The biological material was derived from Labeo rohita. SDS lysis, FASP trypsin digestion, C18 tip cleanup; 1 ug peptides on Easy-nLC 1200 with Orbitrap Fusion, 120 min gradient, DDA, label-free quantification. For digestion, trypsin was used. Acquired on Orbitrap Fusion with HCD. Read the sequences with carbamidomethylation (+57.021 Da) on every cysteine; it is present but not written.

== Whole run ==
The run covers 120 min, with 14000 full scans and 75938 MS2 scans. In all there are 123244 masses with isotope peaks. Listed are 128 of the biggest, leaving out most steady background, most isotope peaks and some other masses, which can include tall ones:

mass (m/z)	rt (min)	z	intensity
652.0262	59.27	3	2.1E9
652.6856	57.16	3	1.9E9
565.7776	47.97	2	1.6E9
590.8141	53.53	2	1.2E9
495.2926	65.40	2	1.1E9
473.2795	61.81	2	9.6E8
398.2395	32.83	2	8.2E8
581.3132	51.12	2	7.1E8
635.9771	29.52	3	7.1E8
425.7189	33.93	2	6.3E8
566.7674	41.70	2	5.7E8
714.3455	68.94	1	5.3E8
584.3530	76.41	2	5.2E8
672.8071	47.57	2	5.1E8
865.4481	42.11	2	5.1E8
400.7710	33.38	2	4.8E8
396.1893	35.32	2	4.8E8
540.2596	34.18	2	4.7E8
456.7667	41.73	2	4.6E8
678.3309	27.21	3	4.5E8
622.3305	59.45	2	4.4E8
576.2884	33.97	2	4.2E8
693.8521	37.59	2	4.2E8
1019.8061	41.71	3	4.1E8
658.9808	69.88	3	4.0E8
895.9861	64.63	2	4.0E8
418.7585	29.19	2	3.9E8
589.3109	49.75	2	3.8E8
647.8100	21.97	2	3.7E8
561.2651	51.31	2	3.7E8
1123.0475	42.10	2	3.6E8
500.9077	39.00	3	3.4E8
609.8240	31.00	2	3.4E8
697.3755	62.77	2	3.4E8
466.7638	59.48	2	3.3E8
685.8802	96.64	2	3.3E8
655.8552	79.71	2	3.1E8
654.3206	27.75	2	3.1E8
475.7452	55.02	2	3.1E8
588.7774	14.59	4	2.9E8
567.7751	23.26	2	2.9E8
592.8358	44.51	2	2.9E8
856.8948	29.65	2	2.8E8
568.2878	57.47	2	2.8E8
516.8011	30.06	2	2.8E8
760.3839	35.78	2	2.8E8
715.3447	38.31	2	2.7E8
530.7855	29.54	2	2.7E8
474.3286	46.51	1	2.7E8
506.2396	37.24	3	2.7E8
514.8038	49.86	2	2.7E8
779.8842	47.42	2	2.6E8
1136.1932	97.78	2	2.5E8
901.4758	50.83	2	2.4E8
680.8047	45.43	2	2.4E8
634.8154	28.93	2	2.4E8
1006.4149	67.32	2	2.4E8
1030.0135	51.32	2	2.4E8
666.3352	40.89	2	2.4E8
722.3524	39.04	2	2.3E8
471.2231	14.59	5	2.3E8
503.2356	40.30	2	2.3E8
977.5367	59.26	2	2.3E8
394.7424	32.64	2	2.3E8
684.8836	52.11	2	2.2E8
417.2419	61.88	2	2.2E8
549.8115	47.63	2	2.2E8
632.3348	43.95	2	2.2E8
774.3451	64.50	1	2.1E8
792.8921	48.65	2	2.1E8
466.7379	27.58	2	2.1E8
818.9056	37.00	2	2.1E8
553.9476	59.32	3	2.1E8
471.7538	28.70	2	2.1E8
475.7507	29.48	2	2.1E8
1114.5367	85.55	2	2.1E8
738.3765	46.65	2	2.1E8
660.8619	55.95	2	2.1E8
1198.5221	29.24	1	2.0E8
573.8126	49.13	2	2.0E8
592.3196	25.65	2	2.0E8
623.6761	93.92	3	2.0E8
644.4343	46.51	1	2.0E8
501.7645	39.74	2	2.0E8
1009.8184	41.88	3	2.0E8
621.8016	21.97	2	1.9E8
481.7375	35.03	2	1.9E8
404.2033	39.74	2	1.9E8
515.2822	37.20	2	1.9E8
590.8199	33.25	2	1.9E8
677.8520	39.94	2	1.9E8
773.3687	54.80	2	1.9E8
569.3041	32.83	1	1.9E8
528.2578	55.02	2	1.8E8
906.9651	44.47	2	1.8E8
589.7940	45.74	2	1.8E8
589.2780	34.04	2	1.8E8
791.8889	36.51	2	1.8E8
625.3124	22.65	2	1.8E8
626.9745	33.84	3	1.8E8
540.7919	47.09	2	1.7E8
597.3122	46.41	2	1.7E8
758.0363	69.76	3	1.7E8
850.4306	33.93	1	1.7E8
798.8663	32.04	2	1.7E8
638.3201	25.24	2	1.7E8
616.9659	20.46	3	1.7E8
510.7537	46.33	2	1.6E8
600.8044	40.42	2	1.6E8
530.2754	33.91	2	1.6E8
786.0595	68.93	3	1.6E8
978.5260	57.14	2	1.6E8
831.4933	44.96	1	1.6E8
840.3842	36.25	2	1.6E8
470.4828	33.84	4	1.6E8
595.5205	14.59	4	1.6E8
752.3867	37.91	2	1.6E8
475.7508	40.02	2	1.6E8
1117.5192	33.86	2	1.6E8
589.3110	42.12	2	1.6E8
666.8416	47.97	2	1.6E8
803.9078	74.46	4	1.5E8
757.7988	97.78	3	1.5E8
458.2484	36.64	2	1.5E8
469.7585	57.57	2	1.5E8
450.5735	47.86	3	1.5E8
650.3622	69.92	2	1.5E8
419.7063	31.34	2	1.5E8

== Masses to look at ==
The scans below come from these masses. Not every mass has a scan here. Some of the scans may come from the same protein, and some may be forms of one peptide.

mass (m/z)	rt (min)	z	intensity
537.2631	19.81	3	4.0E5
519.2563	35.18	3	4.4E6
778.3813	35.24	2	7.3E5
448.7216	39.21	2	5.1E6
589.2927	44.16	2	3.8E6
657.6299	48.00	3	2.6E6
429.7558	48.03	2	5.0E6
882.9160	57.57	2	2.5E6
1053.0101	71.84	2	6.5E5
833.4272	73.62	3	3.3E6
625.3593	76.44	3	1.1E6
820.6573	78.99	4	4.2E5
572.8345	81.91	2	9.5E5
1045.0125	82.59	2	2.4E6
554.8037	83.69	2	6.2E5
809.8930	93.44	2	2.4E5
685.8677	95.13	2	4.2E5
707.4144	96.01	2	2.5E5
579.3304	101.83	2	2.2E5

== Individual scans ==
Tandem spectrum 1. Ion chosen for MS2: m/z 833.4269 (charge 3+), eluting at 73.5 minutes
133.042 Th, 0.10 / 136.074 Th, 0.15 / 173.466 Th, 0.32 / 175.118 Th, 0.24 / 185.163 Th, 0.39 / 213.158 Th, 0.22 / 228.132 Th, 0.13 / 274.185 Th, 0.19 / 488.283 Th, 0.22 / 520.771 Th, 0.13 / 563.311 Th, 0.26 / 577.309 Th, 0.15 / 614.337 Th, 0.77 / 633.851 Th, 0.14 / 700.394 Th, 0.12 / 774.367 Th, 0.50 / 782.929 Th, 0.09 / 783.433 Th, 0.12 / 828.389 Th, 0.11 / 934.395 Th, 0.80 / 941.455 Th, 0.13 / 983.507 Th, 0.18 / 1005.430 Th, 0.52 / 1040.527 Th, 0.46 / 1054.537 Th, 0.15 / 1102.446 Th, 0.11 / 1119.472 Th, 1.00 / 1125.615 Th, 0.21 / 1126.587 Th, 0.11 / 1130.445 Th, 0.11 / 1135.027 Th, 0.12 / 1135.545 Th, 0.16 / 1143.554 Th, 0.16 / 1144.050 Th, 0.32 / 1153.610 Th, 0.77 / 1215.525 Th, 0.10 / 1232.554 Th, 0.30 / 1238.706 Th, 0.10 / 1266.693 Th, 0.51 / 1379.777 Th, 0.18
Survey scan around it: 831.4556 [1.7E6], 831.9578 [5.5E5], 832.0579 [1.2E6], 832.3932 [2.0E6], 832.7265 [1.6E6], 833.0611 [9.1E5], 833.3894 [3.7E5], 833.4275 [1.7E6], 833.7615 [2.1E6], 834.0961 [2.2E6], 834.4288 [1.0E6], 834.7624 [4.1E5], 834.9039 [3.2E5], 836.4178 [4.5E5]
Shortlist:
1. VLTETRPADGILLNACCPGWVR - very strong, 99%
Source protein: carbonyl reductase (NADPH) (ROHU_020449, A0A498N8S3)
Fragment assignments: imm C(cam) (133.042) | y1 (175.118) | a2 (185.163) | b2 (213.158) | internal LN (228.132) | y2 (274.185) | b10 2+ (520.771) | b11 2+ (577.309) | y5 (614.337) | b12 2+ (633.851) | b6 (700.394) | y6 (774.367) | b15 2+ (782.929) | b15 2+ isotope (783.433) | y7 (934.395) | b9 (983.507) | y8 (1005.430) | b10 (1040.527) | y9-NH3 (1102.446) | y9 (1119.472) | a11 (1125.615) | y20-NH3 2+ (1135.027) | y20 2+ (1143.554) | y20 2+ isotope (1144.050) | b11 (1153.610) | y10-NH3 (1215.525) | y10 (1232.554) | a12 (1238.706) | b12 (1266.693) | b13 (1379.777)

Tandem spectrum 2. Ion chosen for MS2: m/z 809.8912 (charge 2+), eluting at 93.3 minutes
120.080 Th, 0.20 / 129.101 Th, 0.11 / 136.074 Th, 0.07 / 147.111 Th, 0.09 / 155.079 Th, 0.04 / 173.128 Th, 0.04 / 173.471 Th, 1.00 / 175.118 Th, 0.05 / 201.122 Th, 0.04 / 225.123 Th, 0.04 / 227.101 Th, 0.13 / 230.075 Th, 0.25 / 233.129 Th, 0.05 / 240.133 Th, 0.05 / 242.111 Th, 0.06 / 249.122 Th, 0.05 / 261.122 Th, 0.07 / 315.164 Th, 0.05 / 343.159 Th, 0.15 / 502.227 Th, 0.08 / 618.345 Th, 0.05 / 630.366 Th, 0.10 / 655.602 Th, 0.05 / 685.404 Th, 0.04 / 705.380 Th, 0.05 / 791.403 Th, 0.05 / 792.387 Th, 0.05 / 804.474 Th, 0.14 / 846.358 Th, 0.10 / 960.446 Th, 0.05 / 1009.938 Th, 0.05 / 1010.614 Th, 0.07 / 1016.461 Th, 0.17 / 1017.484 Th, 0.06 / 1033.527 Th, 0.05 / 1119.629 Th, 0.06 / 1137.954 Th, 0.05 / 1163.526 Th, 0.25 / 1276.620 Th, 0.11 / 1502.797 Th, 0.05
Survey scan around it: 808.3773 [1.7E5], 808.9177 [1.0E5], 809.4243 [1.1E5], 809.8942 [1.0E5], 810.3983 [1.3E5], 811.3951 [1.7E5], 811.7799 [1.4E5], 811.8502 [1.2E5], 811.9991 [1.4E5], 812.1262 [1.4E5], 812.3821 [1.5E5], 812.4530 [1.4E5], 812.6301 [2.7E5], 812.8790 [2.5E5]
Shortlist:
1. DNILFGLTYDEYR - very strong, 99%
Source protein: Cystic fibrosis transmembrane conductance regulator (H4Q32_013838, A0ABQ8LSC8)
Fragment assignments: imm F (120.080) | imm Y (136.074) | y1 (175.118) | b2 (230.075) | a3 (315.164) | b3 (343.159) | y6 (846.358) | y8 (1016.461) | y9 (1163.526) | y10 (1276.620)

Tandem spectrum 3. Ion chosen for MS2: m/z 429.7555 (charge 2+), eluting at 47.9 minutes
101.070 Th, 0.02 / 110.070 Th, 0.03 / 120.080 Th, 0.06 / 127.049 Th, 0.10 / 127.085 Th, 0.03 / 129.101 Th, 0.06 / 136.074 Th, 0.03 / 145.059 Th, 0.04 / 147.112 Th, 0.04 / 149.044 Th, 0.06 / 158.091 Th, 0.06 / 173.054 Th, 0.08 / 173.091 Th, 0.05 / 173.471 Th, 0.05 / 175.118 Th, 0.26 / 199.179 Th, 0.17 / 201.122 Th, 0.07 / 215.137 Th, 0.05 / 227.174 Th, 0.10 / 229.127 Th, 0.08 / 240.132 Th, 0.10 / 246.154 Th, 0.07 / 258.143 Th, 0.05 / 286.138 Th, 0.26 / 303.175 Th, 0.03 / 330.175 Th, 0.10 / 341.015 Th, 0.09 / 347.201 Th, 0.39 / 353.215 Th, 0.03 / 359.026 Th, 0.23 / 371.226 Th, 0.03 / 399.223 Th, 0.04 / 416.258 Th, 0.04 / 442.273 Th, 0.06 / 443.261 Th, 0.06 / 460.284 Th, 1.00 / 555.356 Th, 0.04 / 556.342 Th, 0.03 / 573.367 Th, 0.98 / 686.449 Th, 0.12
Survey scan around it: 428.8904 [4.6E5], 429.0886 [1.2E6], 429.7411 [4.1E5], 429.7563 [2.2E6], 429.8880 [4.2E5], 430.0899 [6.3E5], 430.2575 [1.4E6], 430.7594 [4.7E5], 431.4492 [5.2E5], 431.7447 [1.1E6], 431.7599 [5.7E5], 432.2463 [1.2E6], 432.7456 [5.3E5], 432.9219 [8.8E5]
Shortlist:
1. GDILLTAR - very strong, 99%
Source protein: carbonyl reductase (NADPH) (ROHU_020449, A0A498N8S3)
Fragment assignments: a2 (145.059) | y1-NH3 (158.091) | b2 (173.054) | internal TA (173.091) | y1 (175.118) | internal IL-CO (199.179) | internal LT (215.137) | internal IL (227.174) | y2-NH3 (229.127) | y2 (246.154) | a3 (258.143) | b3 (286.138) | y3-NH3 (330.175) | y3 (347.201) | a4 (371.226) | b4 (399.223) | y4-H2O (442.273) | y4-NH3 (443.261) | y4 (460.284) | y5-H2O (555.356) | y5-NH3 (556.342) | y5 (573.367) | y6 (686.449)

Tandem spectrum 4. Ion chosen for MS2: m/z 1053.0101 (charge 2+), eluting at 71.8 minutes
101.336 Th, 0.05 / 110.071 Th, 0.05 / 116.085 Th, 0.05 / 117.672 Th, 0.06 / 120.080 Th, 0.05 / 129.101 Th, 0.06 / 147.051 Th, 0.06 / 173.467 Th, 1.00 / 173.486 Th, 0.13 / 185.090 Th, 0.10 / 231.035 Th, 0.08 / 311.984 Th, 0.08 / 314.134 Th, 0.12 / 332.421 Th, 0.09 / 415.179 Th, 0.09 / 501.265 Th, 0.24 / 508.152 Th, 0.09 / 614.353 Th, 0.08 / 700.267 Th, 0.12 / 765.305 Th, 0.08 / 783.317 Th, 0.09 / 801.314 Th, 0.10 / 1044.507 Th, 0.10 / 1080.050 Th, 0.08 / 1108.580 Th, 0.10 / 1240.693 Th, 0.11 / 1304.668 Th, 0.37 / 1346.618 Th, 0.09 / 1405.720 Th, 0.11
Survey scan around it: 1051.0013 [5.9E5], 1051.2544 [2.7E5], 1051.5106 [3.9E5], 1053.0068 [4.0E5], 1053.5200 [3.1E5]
Shortlist:
1. SPEEGAETPVYLAM(ox)LPEGAK - strong, 90%
Source protein: carbonyl reductase (NADPH) (ROHU_020449, A0A498N8S3)
Fragment assignments: y1-H2O (129.101) | b2 (185.090) | b3 (314.134) | y5 (501.265) | y6 (614.353) | b7 (700.267) | b8-H2O (783.317) | b8 (801.314) | prec-NH3 2+ (1044.507) | y10 (1108.580) | y12 (1304.668) | y13 (1405.720)

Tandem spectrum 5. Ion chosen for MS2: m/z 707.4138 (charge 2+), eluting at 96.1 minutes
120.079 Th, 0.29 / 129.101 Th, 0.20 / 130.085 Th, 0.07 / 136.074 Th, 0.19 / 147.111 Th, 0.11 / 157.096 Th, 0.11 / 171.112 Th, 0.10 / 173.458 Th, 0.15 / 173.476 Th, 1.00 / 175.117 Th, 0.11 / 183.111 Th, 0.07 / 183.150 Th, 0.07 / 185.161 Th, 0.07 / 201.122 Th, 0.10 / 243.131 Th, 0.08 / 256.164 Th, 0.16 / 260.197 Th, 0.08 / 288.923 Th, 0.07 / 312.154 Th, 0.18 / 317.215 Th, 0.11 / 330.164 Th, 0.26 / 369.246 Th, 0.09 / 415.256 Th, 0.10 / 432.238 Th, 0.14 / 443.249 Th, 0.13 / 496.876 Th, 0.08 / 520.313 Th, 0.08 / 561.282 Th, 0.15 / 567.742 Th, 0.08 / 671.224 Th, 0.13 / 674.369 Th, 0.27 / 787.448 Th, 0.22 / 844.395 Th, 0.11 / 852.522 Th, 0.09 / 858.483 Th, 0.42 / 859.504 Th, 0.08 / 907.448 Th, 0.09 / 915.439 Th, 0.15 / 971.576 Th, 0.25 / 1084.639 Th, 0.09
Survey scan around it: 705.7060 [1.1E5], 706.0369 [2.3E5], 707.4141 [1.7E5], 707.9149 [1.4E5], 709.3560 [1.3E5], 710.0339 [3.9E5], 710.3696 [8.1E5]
Shortlist:
1. ISELLAILEN(deam)GLK - very strong, 99%
Source protein: Calmodulin (ROHU_025916, A0A498MFQ8)
Fragment assignments: y1-H2O (129.101) | y1-NH3 (130.085) | y1 (147.111) | internal GL (171.112) | b2-H2O (183.111) | b2 (201.122) | internal EL (243.131) | y2 (260.197) | b3-H2O (312.154) | y3 (317.215) | b3 (330.164) | y4 (432.238) | b4 (443.249) | y5 (561.282) | y6 (674.369) | y7 (787.448) | y8 (858.483) | y9 (971.576) | y10 (1084.639)

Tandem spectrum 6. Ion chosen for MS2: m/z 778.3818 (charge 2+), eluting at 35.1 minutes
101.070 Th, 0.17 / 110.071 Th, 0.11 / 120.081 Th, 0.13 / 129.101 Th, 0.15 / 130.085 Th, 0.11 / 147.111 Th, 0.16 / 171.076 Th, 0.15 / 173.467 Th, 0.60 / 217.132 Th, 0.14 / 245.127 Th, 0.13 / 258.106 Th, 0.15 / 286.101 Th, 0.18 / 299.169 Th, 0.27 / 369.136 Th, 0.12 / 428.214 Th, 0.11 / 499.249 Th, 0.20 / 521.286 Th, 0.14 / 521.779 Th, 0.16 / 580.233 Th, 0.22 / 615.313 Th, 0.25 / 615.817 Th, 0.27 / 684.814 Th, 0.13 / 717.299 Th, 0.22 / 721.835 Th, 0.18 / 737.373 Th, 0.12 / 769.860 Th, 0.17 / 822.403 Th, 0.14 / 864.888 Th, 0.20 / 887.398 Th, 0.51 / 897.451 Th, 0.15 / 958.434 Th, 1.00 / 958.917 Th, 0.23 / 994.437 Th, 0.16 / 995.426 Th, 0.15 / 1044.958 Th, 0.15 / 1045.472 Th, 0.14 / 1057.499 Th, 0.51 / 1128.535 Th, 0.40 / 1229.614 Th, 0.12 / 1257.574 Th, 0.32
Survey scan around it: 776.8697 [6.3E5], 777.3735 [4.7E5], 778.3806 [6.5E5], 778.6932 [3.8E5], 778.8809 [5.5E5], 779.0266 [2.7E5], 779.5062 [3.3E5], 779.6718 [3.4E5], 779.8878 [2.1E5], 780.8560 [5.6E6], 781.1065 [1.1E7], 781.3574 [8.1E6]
Shortlist:
1. LGQEAVAGLHSEGCK - very strong, 99%
Source protein: carbonyl reductase (NADPH) (ROHU_020449, A0A498N8S3)
Fragment assignments: imm Q (101.070) | imm H (110.071) | y1-H2O (129.101) | y1-NH3 (130.085) | y1 (147.111) | internal QE (258.106) | b3 (299.169) | b4 (428.214) | b5 (499.249) | y5 (580.233) | y13-NH3 2+ (684.814) | y6 (717.299) | y14 2+ (721.835) | prec-NH3 2+ (769.860) | y8 (887.398) | y9 (958.434) | y10 (1057.499) | y11 (1128.535) | y12 (1257.574)

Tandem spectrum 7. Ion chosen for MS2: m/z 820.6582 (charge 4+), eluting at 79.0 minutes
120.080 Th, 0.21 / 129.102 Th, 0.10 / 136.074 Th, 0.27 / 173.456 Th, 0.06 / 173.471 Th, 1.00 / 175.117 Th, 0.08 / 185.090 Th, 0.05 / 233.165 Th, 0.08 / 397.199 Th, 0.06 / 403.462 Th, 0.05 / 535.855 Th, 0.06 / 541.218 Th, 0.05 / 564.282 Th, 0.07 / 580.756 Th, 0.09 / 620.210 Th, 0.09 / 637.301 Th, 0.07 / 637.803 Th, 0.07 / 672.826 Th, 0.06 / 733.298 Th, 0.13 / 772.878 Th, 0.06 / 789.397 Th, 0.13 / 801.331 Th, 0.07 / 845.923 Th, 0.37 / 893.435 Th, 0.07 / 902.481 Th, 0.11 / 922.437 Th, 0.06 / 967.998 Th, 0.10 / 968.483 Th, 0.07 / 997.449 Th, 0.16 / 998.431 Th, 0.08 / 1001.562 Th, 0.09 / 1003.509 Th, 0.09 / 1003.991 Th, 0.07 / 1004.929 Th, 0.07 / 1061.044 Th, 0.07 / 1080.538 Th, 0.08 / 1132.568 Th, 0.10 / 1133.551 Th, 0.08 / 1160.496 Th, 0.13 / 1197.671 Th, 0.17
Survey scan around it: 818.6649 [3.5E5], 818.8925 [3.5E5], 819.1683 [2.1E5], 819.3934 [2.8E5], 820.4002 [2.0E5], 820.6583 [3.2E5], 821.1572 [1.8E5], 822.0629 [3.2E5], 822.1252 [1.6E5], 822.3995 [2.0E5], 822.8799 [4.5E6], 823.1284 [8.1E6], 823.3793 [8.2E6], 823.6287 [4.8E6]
Shortlist:
1. SPEEGAETPVYLAMLPEGAKEPHGQLVWDK selected as M+1 - strong, 90%
Source protein: carbonyl reductase (NADPH) (ROHU_020449, A0A498N8S3)
Fragment assignments: y1-H2O (129.102) | imm Y (136.074) | b2 (185.090) | y15 3+ (564.282) | b8 (801.331) | y15 2+ (845.923) | y16 2+ (902.481) | y17 2+ (967.998) | b10 (997.449) | y18 2+ (1003.509) | y20-H2O 2+ (1132.568) | b11 (1160.496)

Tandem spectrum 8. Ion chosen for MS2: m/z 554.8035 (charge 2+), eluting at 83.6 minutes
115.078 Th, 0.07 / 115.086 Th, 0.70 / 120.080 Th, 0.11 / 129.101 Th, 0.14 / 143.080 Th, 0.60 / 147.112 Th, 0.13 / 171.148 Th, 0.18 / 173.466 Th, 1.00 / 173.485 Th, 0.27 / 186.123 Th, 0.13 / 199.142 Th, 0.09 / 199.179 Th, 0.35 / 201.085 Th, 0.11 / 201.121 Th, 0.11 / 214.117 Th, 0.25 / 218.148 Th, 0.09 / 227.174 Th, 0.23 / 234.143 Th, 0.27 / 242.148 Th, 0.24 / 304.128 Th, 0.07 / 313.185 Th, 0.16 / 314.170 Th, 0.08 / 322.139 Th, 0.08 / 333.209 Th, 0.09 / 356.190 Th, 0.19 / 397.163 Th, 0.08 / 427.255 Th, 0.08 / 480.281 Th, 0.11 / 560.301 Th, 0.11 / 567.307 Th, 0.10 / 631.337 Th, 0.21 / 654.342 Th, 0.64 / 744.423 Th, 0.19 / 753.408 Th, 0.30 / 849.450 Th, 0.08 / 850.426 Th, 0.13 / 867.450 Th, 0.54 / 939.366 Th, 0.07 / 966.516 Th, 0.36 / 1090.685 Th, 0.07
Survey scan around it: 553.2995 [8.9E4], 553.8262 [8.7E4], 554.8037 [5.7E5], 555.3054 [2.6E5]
Shortlist:
1. (carb)-VVNVSSFVSK - strong, 85%
Source protein: carbonyl reductase (NADPH) (ROHU_020449, A0A498N8S3)
Fragment assignments: a1 (115.086) | imm F (120.080) | y1-H2O (129.101) | b1 (143.080) | y1 (147.112) | internal VN-CO (186.123) | internal VN (214.117) | y2 (234.143) | b2 (242.148) | internal SSF-H2O (304.128) | internal VNV (313.185) | internal SSF (322.139) | y3 (333.209) | b3 (356.190) | y4 (480.281) | y5 (567.307) | y6 (654.342) | y7 (753.408) | y8-NH3 (850.426) | y8 (867.450) | y9 (966.516)

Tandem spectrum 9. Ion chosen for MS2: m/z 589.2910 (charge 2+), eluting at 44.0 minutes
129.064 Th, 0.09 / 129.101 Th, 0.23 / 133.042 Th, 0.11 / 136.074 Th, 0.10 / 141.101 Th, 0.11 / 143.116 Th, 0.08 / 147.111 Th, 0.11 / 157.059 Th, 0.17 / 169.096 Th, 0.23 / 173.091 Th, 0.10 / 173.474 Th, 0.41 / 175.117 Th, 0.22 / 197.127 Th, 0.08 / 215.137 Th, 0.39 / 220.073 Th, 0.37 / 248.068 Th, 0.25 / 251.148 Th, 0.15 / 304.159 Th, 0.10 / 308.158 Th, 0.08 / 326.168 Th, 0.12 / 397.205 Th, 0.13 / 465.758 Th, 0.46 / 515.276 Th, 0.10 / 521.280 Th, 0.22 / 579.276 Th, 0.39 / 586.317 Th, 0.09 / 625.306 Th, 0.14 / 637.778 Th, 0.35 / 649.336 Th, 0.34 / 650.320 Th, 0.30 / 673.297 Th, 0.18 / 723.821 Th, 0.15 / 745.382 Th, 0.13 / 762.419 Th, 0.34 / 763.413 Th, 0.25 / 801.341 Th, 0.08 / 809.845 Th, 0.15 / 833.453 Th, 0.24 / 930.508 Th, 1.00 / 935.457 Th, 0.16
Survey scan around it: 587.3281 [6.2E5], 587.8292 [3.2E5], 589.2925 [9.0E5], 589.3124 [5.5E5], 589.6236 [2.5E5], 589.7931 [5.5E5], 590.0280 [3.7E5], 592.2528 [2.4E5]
Shortlist:
1. CSPALQAQFR - very strong, 99%
Source protein: carbonyl reductase (NADPH) (ROHU_020449, A0A498N8S3)
Fragment assignments: a1 (133.042) | internal PA-CO (141.101) | internal PA (169.096) | y1 (175.117) | a2 (220.073) | b2 (248.068) | y8 2+ (465.758) | y4 (521.280) | y5 (649.336) | y6 (762.419) | y7 (833.453) | y8 (930.508)

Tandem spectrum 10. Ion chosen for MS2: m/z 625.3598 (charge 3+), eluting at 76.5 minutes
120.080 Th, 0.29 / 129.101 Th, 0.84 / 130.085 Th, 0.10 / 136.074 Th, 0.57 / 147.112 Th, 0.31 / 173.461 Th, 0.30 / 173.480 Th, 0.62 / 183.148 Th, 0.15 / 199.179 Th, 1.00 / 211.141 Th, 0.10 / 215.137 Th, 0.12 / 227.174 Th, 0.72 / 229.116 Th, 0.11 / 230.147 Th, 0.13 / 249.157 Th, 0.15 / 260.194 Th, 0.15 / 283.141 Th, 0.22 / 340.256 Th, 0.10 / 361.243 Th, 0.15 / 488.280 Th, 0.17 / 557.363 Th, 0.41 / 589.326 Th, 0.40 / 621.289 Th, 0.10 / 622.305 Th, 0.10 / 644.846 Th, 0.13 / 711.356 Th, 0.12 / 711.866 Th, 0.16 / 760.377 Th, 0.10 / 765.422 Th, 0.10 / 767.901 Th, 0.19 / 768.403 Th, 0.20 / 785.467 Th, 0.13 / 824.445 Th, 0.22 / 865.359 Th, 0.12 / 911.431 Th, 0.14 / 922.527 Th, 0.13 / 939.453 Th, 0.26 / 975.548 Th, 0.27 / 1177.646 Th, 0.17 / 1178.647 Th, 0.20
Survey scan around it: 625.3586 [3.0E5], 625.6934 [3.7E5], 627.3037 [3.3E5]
Shortlist:
1. ILLLDEPSAHLDPVTIK - very strong, 99%
Source protein: Cystic fibrosis transmembrane conductance regulator (H4Q32_013838, A0ABQ8LSC8)
Fragment assignments: y1-H2O (129.101) | y1-NH3 (130.085) | y1 (147.112) | a2 (199.179) | internal TI (215.137) | b2 (227.174) | internal LD (229.116) | y2 (260.194) | b3 (340.256) | y3 (361.243) | y9-H2O 2+ (488.280) | y5 (557.363) | y11 2+ (589.326) | internal PSAHLD (621.289) | y12-H2O 2+ (644.846) | y13 2+ (711.356) | y14 2+ (767.901) | y14 2+ isotope (768.403) | y7 (785.467) | y15 2+ (824.445) | y8 (922.527) | y9-H2O (975.548) | y11 (1177.646) | y11 isotope (1178.647)

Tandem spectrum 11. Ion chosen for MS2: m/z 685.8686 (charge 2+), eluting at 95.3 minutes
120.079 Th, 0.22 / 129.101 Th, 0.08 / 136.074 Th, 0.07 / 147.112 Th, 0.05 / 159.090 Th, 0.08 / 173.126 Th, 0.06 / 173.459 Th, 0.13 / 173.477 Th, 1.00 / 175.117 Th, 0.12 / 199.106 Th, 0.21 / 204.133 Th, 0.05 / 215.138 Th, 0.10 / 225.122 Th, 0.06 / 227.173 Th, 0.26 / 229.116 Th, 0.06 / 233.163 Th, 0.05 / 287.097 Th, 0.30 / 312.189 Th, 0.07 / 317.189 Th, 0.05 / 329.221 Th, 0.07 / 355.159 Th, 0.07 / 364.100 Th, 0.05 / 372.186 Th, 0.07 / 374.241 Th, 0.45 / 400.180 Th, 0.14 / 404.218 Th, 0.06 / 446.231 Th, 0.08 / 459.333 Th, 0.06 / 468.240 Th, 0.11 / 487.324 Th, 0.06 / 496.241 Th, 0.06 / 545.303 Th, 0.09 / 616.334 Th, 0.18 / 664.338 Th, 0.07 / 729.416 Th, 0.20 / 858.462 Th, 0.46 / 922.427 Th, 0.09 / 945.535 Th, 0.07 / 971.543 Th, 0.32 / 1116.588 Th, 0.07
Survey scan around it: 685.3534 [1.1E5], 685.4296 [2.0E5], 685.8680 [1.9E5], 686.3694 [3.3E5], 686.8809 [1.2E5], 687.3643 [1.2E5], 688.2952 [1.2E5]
Shortlist:
1. DGNLLELAVEAAR - very strong, 99%
Source protein: Methylmalonyl-CoA mutase, mitochondrial (ROHU_023082, A0A498N3E3)
Fragment assignments: y1 (175.117) | b3 (287.097) | y3 (317.189) | a4 (372.186) | b4 (400.180) | y4 (446.231) | b5-NH3 (496.241) | y5 (545.303) | y6 (616.334) | y7 (729.416) | y8 (858.462) | y9 (971.543)

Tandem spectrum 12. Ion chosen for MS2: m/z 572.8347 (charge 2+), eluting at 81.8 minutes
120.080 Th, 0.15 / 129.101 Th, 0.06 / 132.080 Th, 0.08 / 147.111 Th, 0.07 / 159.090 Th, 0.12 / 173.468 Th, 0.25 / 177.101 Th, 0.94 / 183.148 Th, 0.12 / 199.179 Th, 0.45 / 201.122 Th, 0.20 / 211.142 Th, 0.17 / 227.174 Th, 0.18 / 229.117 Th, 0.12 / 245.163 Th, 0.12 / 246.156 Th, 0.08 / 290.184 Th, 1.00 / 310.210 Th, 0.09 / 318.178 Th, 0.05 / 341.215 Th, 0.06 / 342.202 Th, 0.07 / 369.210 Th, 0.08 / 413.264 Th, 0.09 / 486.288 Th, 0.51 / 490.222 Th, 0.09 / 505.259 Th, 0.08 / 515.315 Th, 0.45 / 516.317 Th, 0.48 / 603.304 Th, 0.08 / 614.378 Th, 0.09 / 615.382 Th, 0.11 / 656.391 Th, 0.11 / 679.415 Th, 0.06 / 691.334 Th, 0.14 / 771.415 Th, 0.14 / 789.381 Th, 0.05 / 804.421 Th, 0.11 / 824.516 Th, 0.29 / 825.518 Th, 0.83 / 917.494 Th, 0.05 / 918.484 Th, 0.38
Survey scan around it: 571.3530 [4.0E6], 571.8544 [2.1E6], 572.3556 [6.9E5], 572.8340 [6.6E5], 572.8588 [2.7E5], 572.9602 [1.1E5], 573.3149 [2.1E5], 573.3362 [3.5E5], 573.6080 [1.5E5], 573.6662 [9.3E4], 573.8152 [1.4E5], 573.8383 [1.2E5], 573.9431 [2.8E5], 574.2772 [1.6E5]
Shortlist:
1. LLFDGIPLEK - very strong, 99%
Source protein: Methylmalonyl-CoA mutase, mitochondrial (ROHU_023082, A0A498N3E3)
Fragment assignments: imm F (120.080) | y1-H2O (129.101) | y1 (147.111) | a2 (199.179) | b2 (227.174) | y4 (486.288) | y6 (656.391) | y7 (771.415) | y8 (918.484)

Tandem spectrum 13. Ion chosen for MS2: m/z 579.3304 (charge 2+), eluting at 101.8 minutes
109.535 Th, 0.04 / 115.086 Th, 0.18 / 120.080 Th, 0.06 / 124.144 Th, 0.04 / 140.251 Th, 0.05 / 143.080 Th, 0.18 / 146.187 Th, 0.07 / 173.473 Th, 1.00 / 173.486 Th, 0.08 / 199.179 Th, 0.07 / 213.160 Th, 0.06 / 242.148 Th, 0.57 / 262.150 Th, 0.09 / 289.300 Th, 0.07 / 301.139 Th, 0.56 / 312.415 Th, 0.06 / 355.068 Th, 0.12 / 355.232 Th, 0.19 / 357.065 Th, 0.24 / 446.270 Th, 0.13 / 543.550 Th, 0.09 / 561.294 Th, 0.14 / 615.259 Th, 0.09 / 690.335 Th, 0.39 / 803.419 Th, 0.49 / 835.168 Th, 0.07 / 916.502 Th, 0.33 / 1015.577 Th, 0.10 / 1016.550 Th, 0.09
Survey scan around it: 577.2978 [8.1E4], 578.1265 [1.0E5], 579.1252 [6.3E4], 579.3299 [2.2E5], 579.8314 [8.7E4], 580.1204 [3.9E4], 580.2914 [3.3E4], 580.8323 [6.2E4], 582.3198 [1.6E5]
Shortlist:
1. (carb)-VVLLEDLASR - strong, 85%
Source protein: DDRGK domain-containing protein 1 (H4Q32_003457, A0ABQ8MR81)
Fragment assignments: a1 (115.086) | b1 (143.080) | internal VL (213.160) | b2 (242.148) | y2 (262.150) | b3 (355.232) | y4 (446.270) | y5 (561.294) | y6 (690.335) | y7 (803.419) | y8 (916.502) | y9 (1015.577)

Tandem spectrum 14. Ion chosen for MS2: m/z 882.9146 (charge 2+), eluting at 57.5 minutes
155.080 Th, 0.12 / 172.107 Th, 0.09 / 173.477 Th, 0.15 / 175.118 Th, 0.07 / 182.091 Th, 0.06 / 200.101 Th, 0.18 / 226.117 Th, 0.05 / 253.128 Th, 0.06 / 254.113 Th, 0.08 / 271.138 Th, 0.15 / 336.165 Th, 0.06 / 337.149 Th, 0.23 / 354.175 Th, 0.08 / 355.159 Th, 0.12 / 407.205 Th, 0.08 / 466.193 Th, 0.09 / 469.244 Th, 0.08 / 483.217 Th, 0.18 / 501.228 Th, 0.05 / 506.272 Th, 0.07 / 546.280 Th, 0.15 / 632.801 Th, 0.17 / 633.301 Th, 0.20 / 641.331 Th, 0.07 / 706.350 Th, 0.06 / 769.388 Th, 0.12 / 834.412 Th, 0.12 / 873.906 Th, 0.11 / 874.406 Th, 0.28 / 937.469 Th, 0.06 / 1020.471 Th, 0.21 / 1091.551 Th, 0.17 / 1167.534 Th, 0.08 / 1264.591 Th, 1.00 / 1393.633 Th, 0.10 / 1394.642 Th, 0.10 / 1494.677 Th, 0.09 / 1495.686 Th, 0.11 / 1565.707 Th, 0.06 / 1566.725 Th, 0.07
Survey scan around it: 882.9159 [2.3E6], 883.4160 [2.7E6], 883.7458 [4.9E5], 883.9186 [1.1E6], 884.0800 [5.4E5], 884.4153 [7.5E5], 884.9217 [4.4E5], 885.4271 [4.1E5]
Shortlist:
1. QAATEPFGEQAEVTMR - very strong, 99%
Source protein: carbonyl reductase (NADPH) (ROHU_020449, A0A498N8S3)
Fragment assignments: a2 (172.107) | y1 (175.118) | b2-H2O (182.091) | b2 (200.101) | b3-H2O (253.128) | b3-NH3 (254.113) | b3 (271.138) | b4-H2O (354.175) | b4-NH3 (355.159) | y3 (407.205) | b5-H2O (483.217) | b5 (501.228) | y4 (506.272) | y11 2+ (632.801) | y11 2+ isotope (633.301) | y6 (706.350) | y7 (834.412) | prec-H2O 2+ (873.906) | y9 (1020.471) | y10 (1167.534) | y11 (1264.591) | y12 (1393.633) | y12 isotope (1394.642) | y13 (1494.677) | y13 isotope (1495.686) | y14 (1565.707)

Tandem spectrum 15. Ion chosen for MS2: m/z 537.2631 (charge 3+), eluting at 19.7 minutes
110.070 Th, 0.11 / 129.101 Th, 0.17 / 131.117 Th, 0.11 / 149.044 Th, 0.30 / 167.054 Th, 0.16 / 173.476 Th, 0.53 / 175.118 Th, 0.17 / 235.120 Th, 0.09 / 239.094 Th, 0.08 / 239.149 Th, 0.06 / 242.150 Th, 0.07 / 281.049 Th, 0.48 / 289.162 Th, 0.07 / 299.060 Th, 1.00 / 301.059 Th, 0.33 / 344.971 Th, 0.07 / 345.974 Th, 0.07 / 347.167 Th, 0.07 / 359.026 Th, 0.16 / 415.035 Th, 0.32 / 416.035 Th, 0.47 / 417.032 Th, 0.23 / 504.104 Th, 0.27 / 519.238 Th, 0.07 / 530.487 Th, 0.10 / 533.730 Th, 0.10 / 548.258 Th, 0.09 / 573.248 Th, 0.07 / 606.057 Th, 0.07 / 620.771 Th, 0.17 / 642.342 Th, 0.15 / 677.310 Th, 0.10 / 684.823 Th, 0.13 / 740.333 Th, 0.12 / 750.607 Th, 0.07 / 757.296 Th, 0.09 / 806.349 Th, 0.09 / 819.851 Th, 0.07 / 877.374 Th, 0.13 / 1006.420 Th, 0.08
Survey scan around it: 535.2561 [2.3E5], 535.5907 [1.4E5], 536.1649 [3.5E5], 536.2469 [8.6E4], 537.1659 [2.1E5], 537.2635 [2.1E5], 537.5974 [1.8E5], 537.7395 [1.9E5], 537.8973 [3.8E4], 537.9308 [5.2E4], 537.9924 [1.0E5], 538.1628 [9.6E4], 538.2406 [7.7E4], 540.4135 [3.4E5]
Shortlist:
1. LQKPHEAEECVNR - very strong, 99%
Source protein: Calmodulin (ROHU_025916, A0A498MFQ8)
Fragment assignments: imm H (110.070) | y1 (175.118) | b2 (242.150) | y2 (289.162) | y4 (548.258) | y10 2+ (620.771) | y5 (677.310) | y11 2+ (684.823) | y12-NH3 2+ (740.333) | y6 (806.349) | y7 (877.374) | y8 (1006.420)

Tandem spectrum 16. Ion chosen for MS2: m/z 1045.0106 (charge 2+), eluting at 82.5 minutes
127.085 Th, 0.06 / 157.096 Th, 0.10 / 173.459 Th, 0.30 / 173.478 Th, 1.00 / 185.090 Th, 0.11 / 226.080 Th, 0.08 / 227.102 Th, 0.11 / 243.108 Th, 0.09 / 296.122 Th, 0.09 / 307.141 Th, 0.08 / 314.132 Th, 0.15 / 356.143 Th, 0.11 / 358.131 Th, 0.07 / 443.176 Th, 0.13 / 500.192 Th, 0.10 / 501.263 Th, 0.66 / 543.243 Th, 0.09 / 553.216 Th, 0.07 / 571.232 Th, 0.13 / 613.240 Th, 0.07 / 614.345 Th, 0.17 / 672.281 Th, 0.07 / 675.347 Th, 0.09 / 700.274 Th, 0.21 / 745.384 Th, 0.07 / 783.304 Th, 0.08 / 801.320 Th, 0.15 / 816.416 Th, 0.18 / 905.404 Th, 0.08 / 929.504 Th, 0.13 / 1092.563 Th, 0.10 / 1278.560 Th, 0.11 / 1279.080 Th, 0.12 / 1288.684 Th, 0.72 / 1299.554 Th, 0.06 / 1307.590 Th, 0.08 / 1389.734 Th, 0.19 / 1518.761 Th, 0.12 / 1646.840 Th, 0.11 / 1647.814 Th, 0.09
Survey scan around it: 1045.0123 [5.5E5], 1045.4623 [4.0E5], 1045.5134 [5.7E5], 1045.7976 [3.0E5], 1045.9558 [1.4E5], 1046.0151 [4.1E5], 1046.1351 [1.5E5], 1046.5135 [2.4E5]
Relative to scan 4, this peptide measures about 16.00 Da lighter. Recurring here: scan 4's b2, b3, b7, b8, y5 and y6. Shifted by that mass: scan 4's y10 to 1092.563, y12 to 1288.684, y13 to 1389.734.
Shortlist:
1. SPEEGAETPVYLAMLPEGAK - very strong, 99%
Source protein: carbonyl reductase (NADPH) (ROHU_020449, A0A498N8S3)
Fragment assignments: a2 (157.096) | b2 (185.090) | internal PE (227.102) | b3-H2O (296.122) | b3 (314.132) | internal PEE (356.143) | b4 (443.176) | b5 (500.192) | y5 (501.263) | b6-H2O (553.216) | b6 (571.232) | internal PEEGAE (613.240) | y6 (614.345) | a7 (672.281) | internal PVYLAM (675.347) | b7 (700.274) | y7 (745.384) | b8-H2O (783.304) | b8 (801.320) | y8 (816.416) | y9 (929.504) | y10 (1092.563) | y12 (1288.684) | y13 (1389.734) | y14 (1518.761) | y16 (1646.840)

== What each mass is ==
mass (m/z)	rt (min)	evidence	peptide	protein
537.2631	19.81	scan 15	LQKPHEAEECVNR	Calmodulin (A0A498MFQ8)
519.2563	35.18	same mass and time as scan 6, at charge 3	LGQEAVAGLHSEGCK	carbonyl reductase (NADPH) (A0A498N8S3)
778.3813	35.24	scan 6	LGQEAVAGLHSEGCK	carbonyl reductase (NADPH) (A0A498N8S3)
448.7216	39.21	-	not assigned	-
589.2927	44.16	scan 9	CSPALQAQFR	carbonyl reductase (NADPH) (A0A498N8S3)
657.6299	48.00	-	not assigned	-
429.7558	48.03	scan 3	GDILLTAR	carbonyl reductase (NADPH) (A0A498N8S3)
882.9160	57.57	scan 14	QAATEPFGEQAEVTMR	carbonyl reductase (NADPH) (A0A498N8S3)
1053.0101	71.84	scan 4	SPEEGAETPVYLAM(ox)LPEGAK	carbonyl reductase (NADPH) (A0A498N8S3)
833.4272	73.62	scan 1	VLTETRPADGILLNACCPGWVR	carbonyl reductase (NADPH) (A0A498N8S3)
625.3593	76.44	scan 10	ILLLDEPSAHLDPVTIK	Cystic fibrosis transmembrane conductance regulator (A0ABQ8LSC8)
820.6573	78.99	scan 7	SPEEGAETPVYLAMLPEGAKEPHGQLVWDK selected as M+1	carbonyl reductase (NADPH) (A0A498N8S3)
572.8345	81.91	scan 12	LLFDGIPLEK	Methylmalonyl-CoA mutase, mitochondrial (A0A498N3E3)
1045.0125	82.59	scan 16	SPEEGAETPVYLAMLPEGAK	carbonyl reductase (NADPH) (A0A498N8S3)
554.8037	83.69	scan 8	(carb)-VVNVSSFVSK	carbonyl reductase (NADPH) (A0A498N8S3)
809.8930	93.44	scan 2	DNILFGLTYDEYR	Cystic fibrosis transmembrane conductance regulator (A0ABQ8LSC8)
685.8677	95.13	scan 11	DGNLLELAVEAAR	Methylmalonyl-CoA mutase, mitochondrial (A0A498N3E3)
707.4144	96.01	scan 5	ISELLAILEN(deam)GLK	Calmodulin (A0A498MFQ8)
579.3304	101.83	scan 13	(carb)-VVLLEDLASR	DDRGK domain-containing protein 1 (A0ABQ8MR81)

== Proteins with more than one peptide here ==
- Scans 1, 3, 4, 6, 7, 8, 9, 14 and 16: 8 peptides of carbonyl reductase (NADPH) (ROHU_020449, A0A498N8S3). These scans cover residues 30-37, 41-55, 97-112, 135-144, 150-159, 211-232 and 243-272 of its 277 residues.
- Scans 2 and 10: 2 peptides of Cystic fibrosis transmembrane conductance regulator (H4Q32_013838, A0ABQ8LSC8). These scans cover residues 572-584 and 1560-1576 of its 1678 residues.
- Scans 5 and 15: 2 peptides of Calmodulin (ROHU_025916, A0A498MFQ8). These scans cover residues 72-84 and 156-168 of its 671 residues.
- Scans 11 and 12: 2 peptides of Methylmalonyl-CoA mutase, mitochondrial (ROHU_023082, A0A498N3E3). These scans cover residues 179-188 and 552-564 of its 757 residues.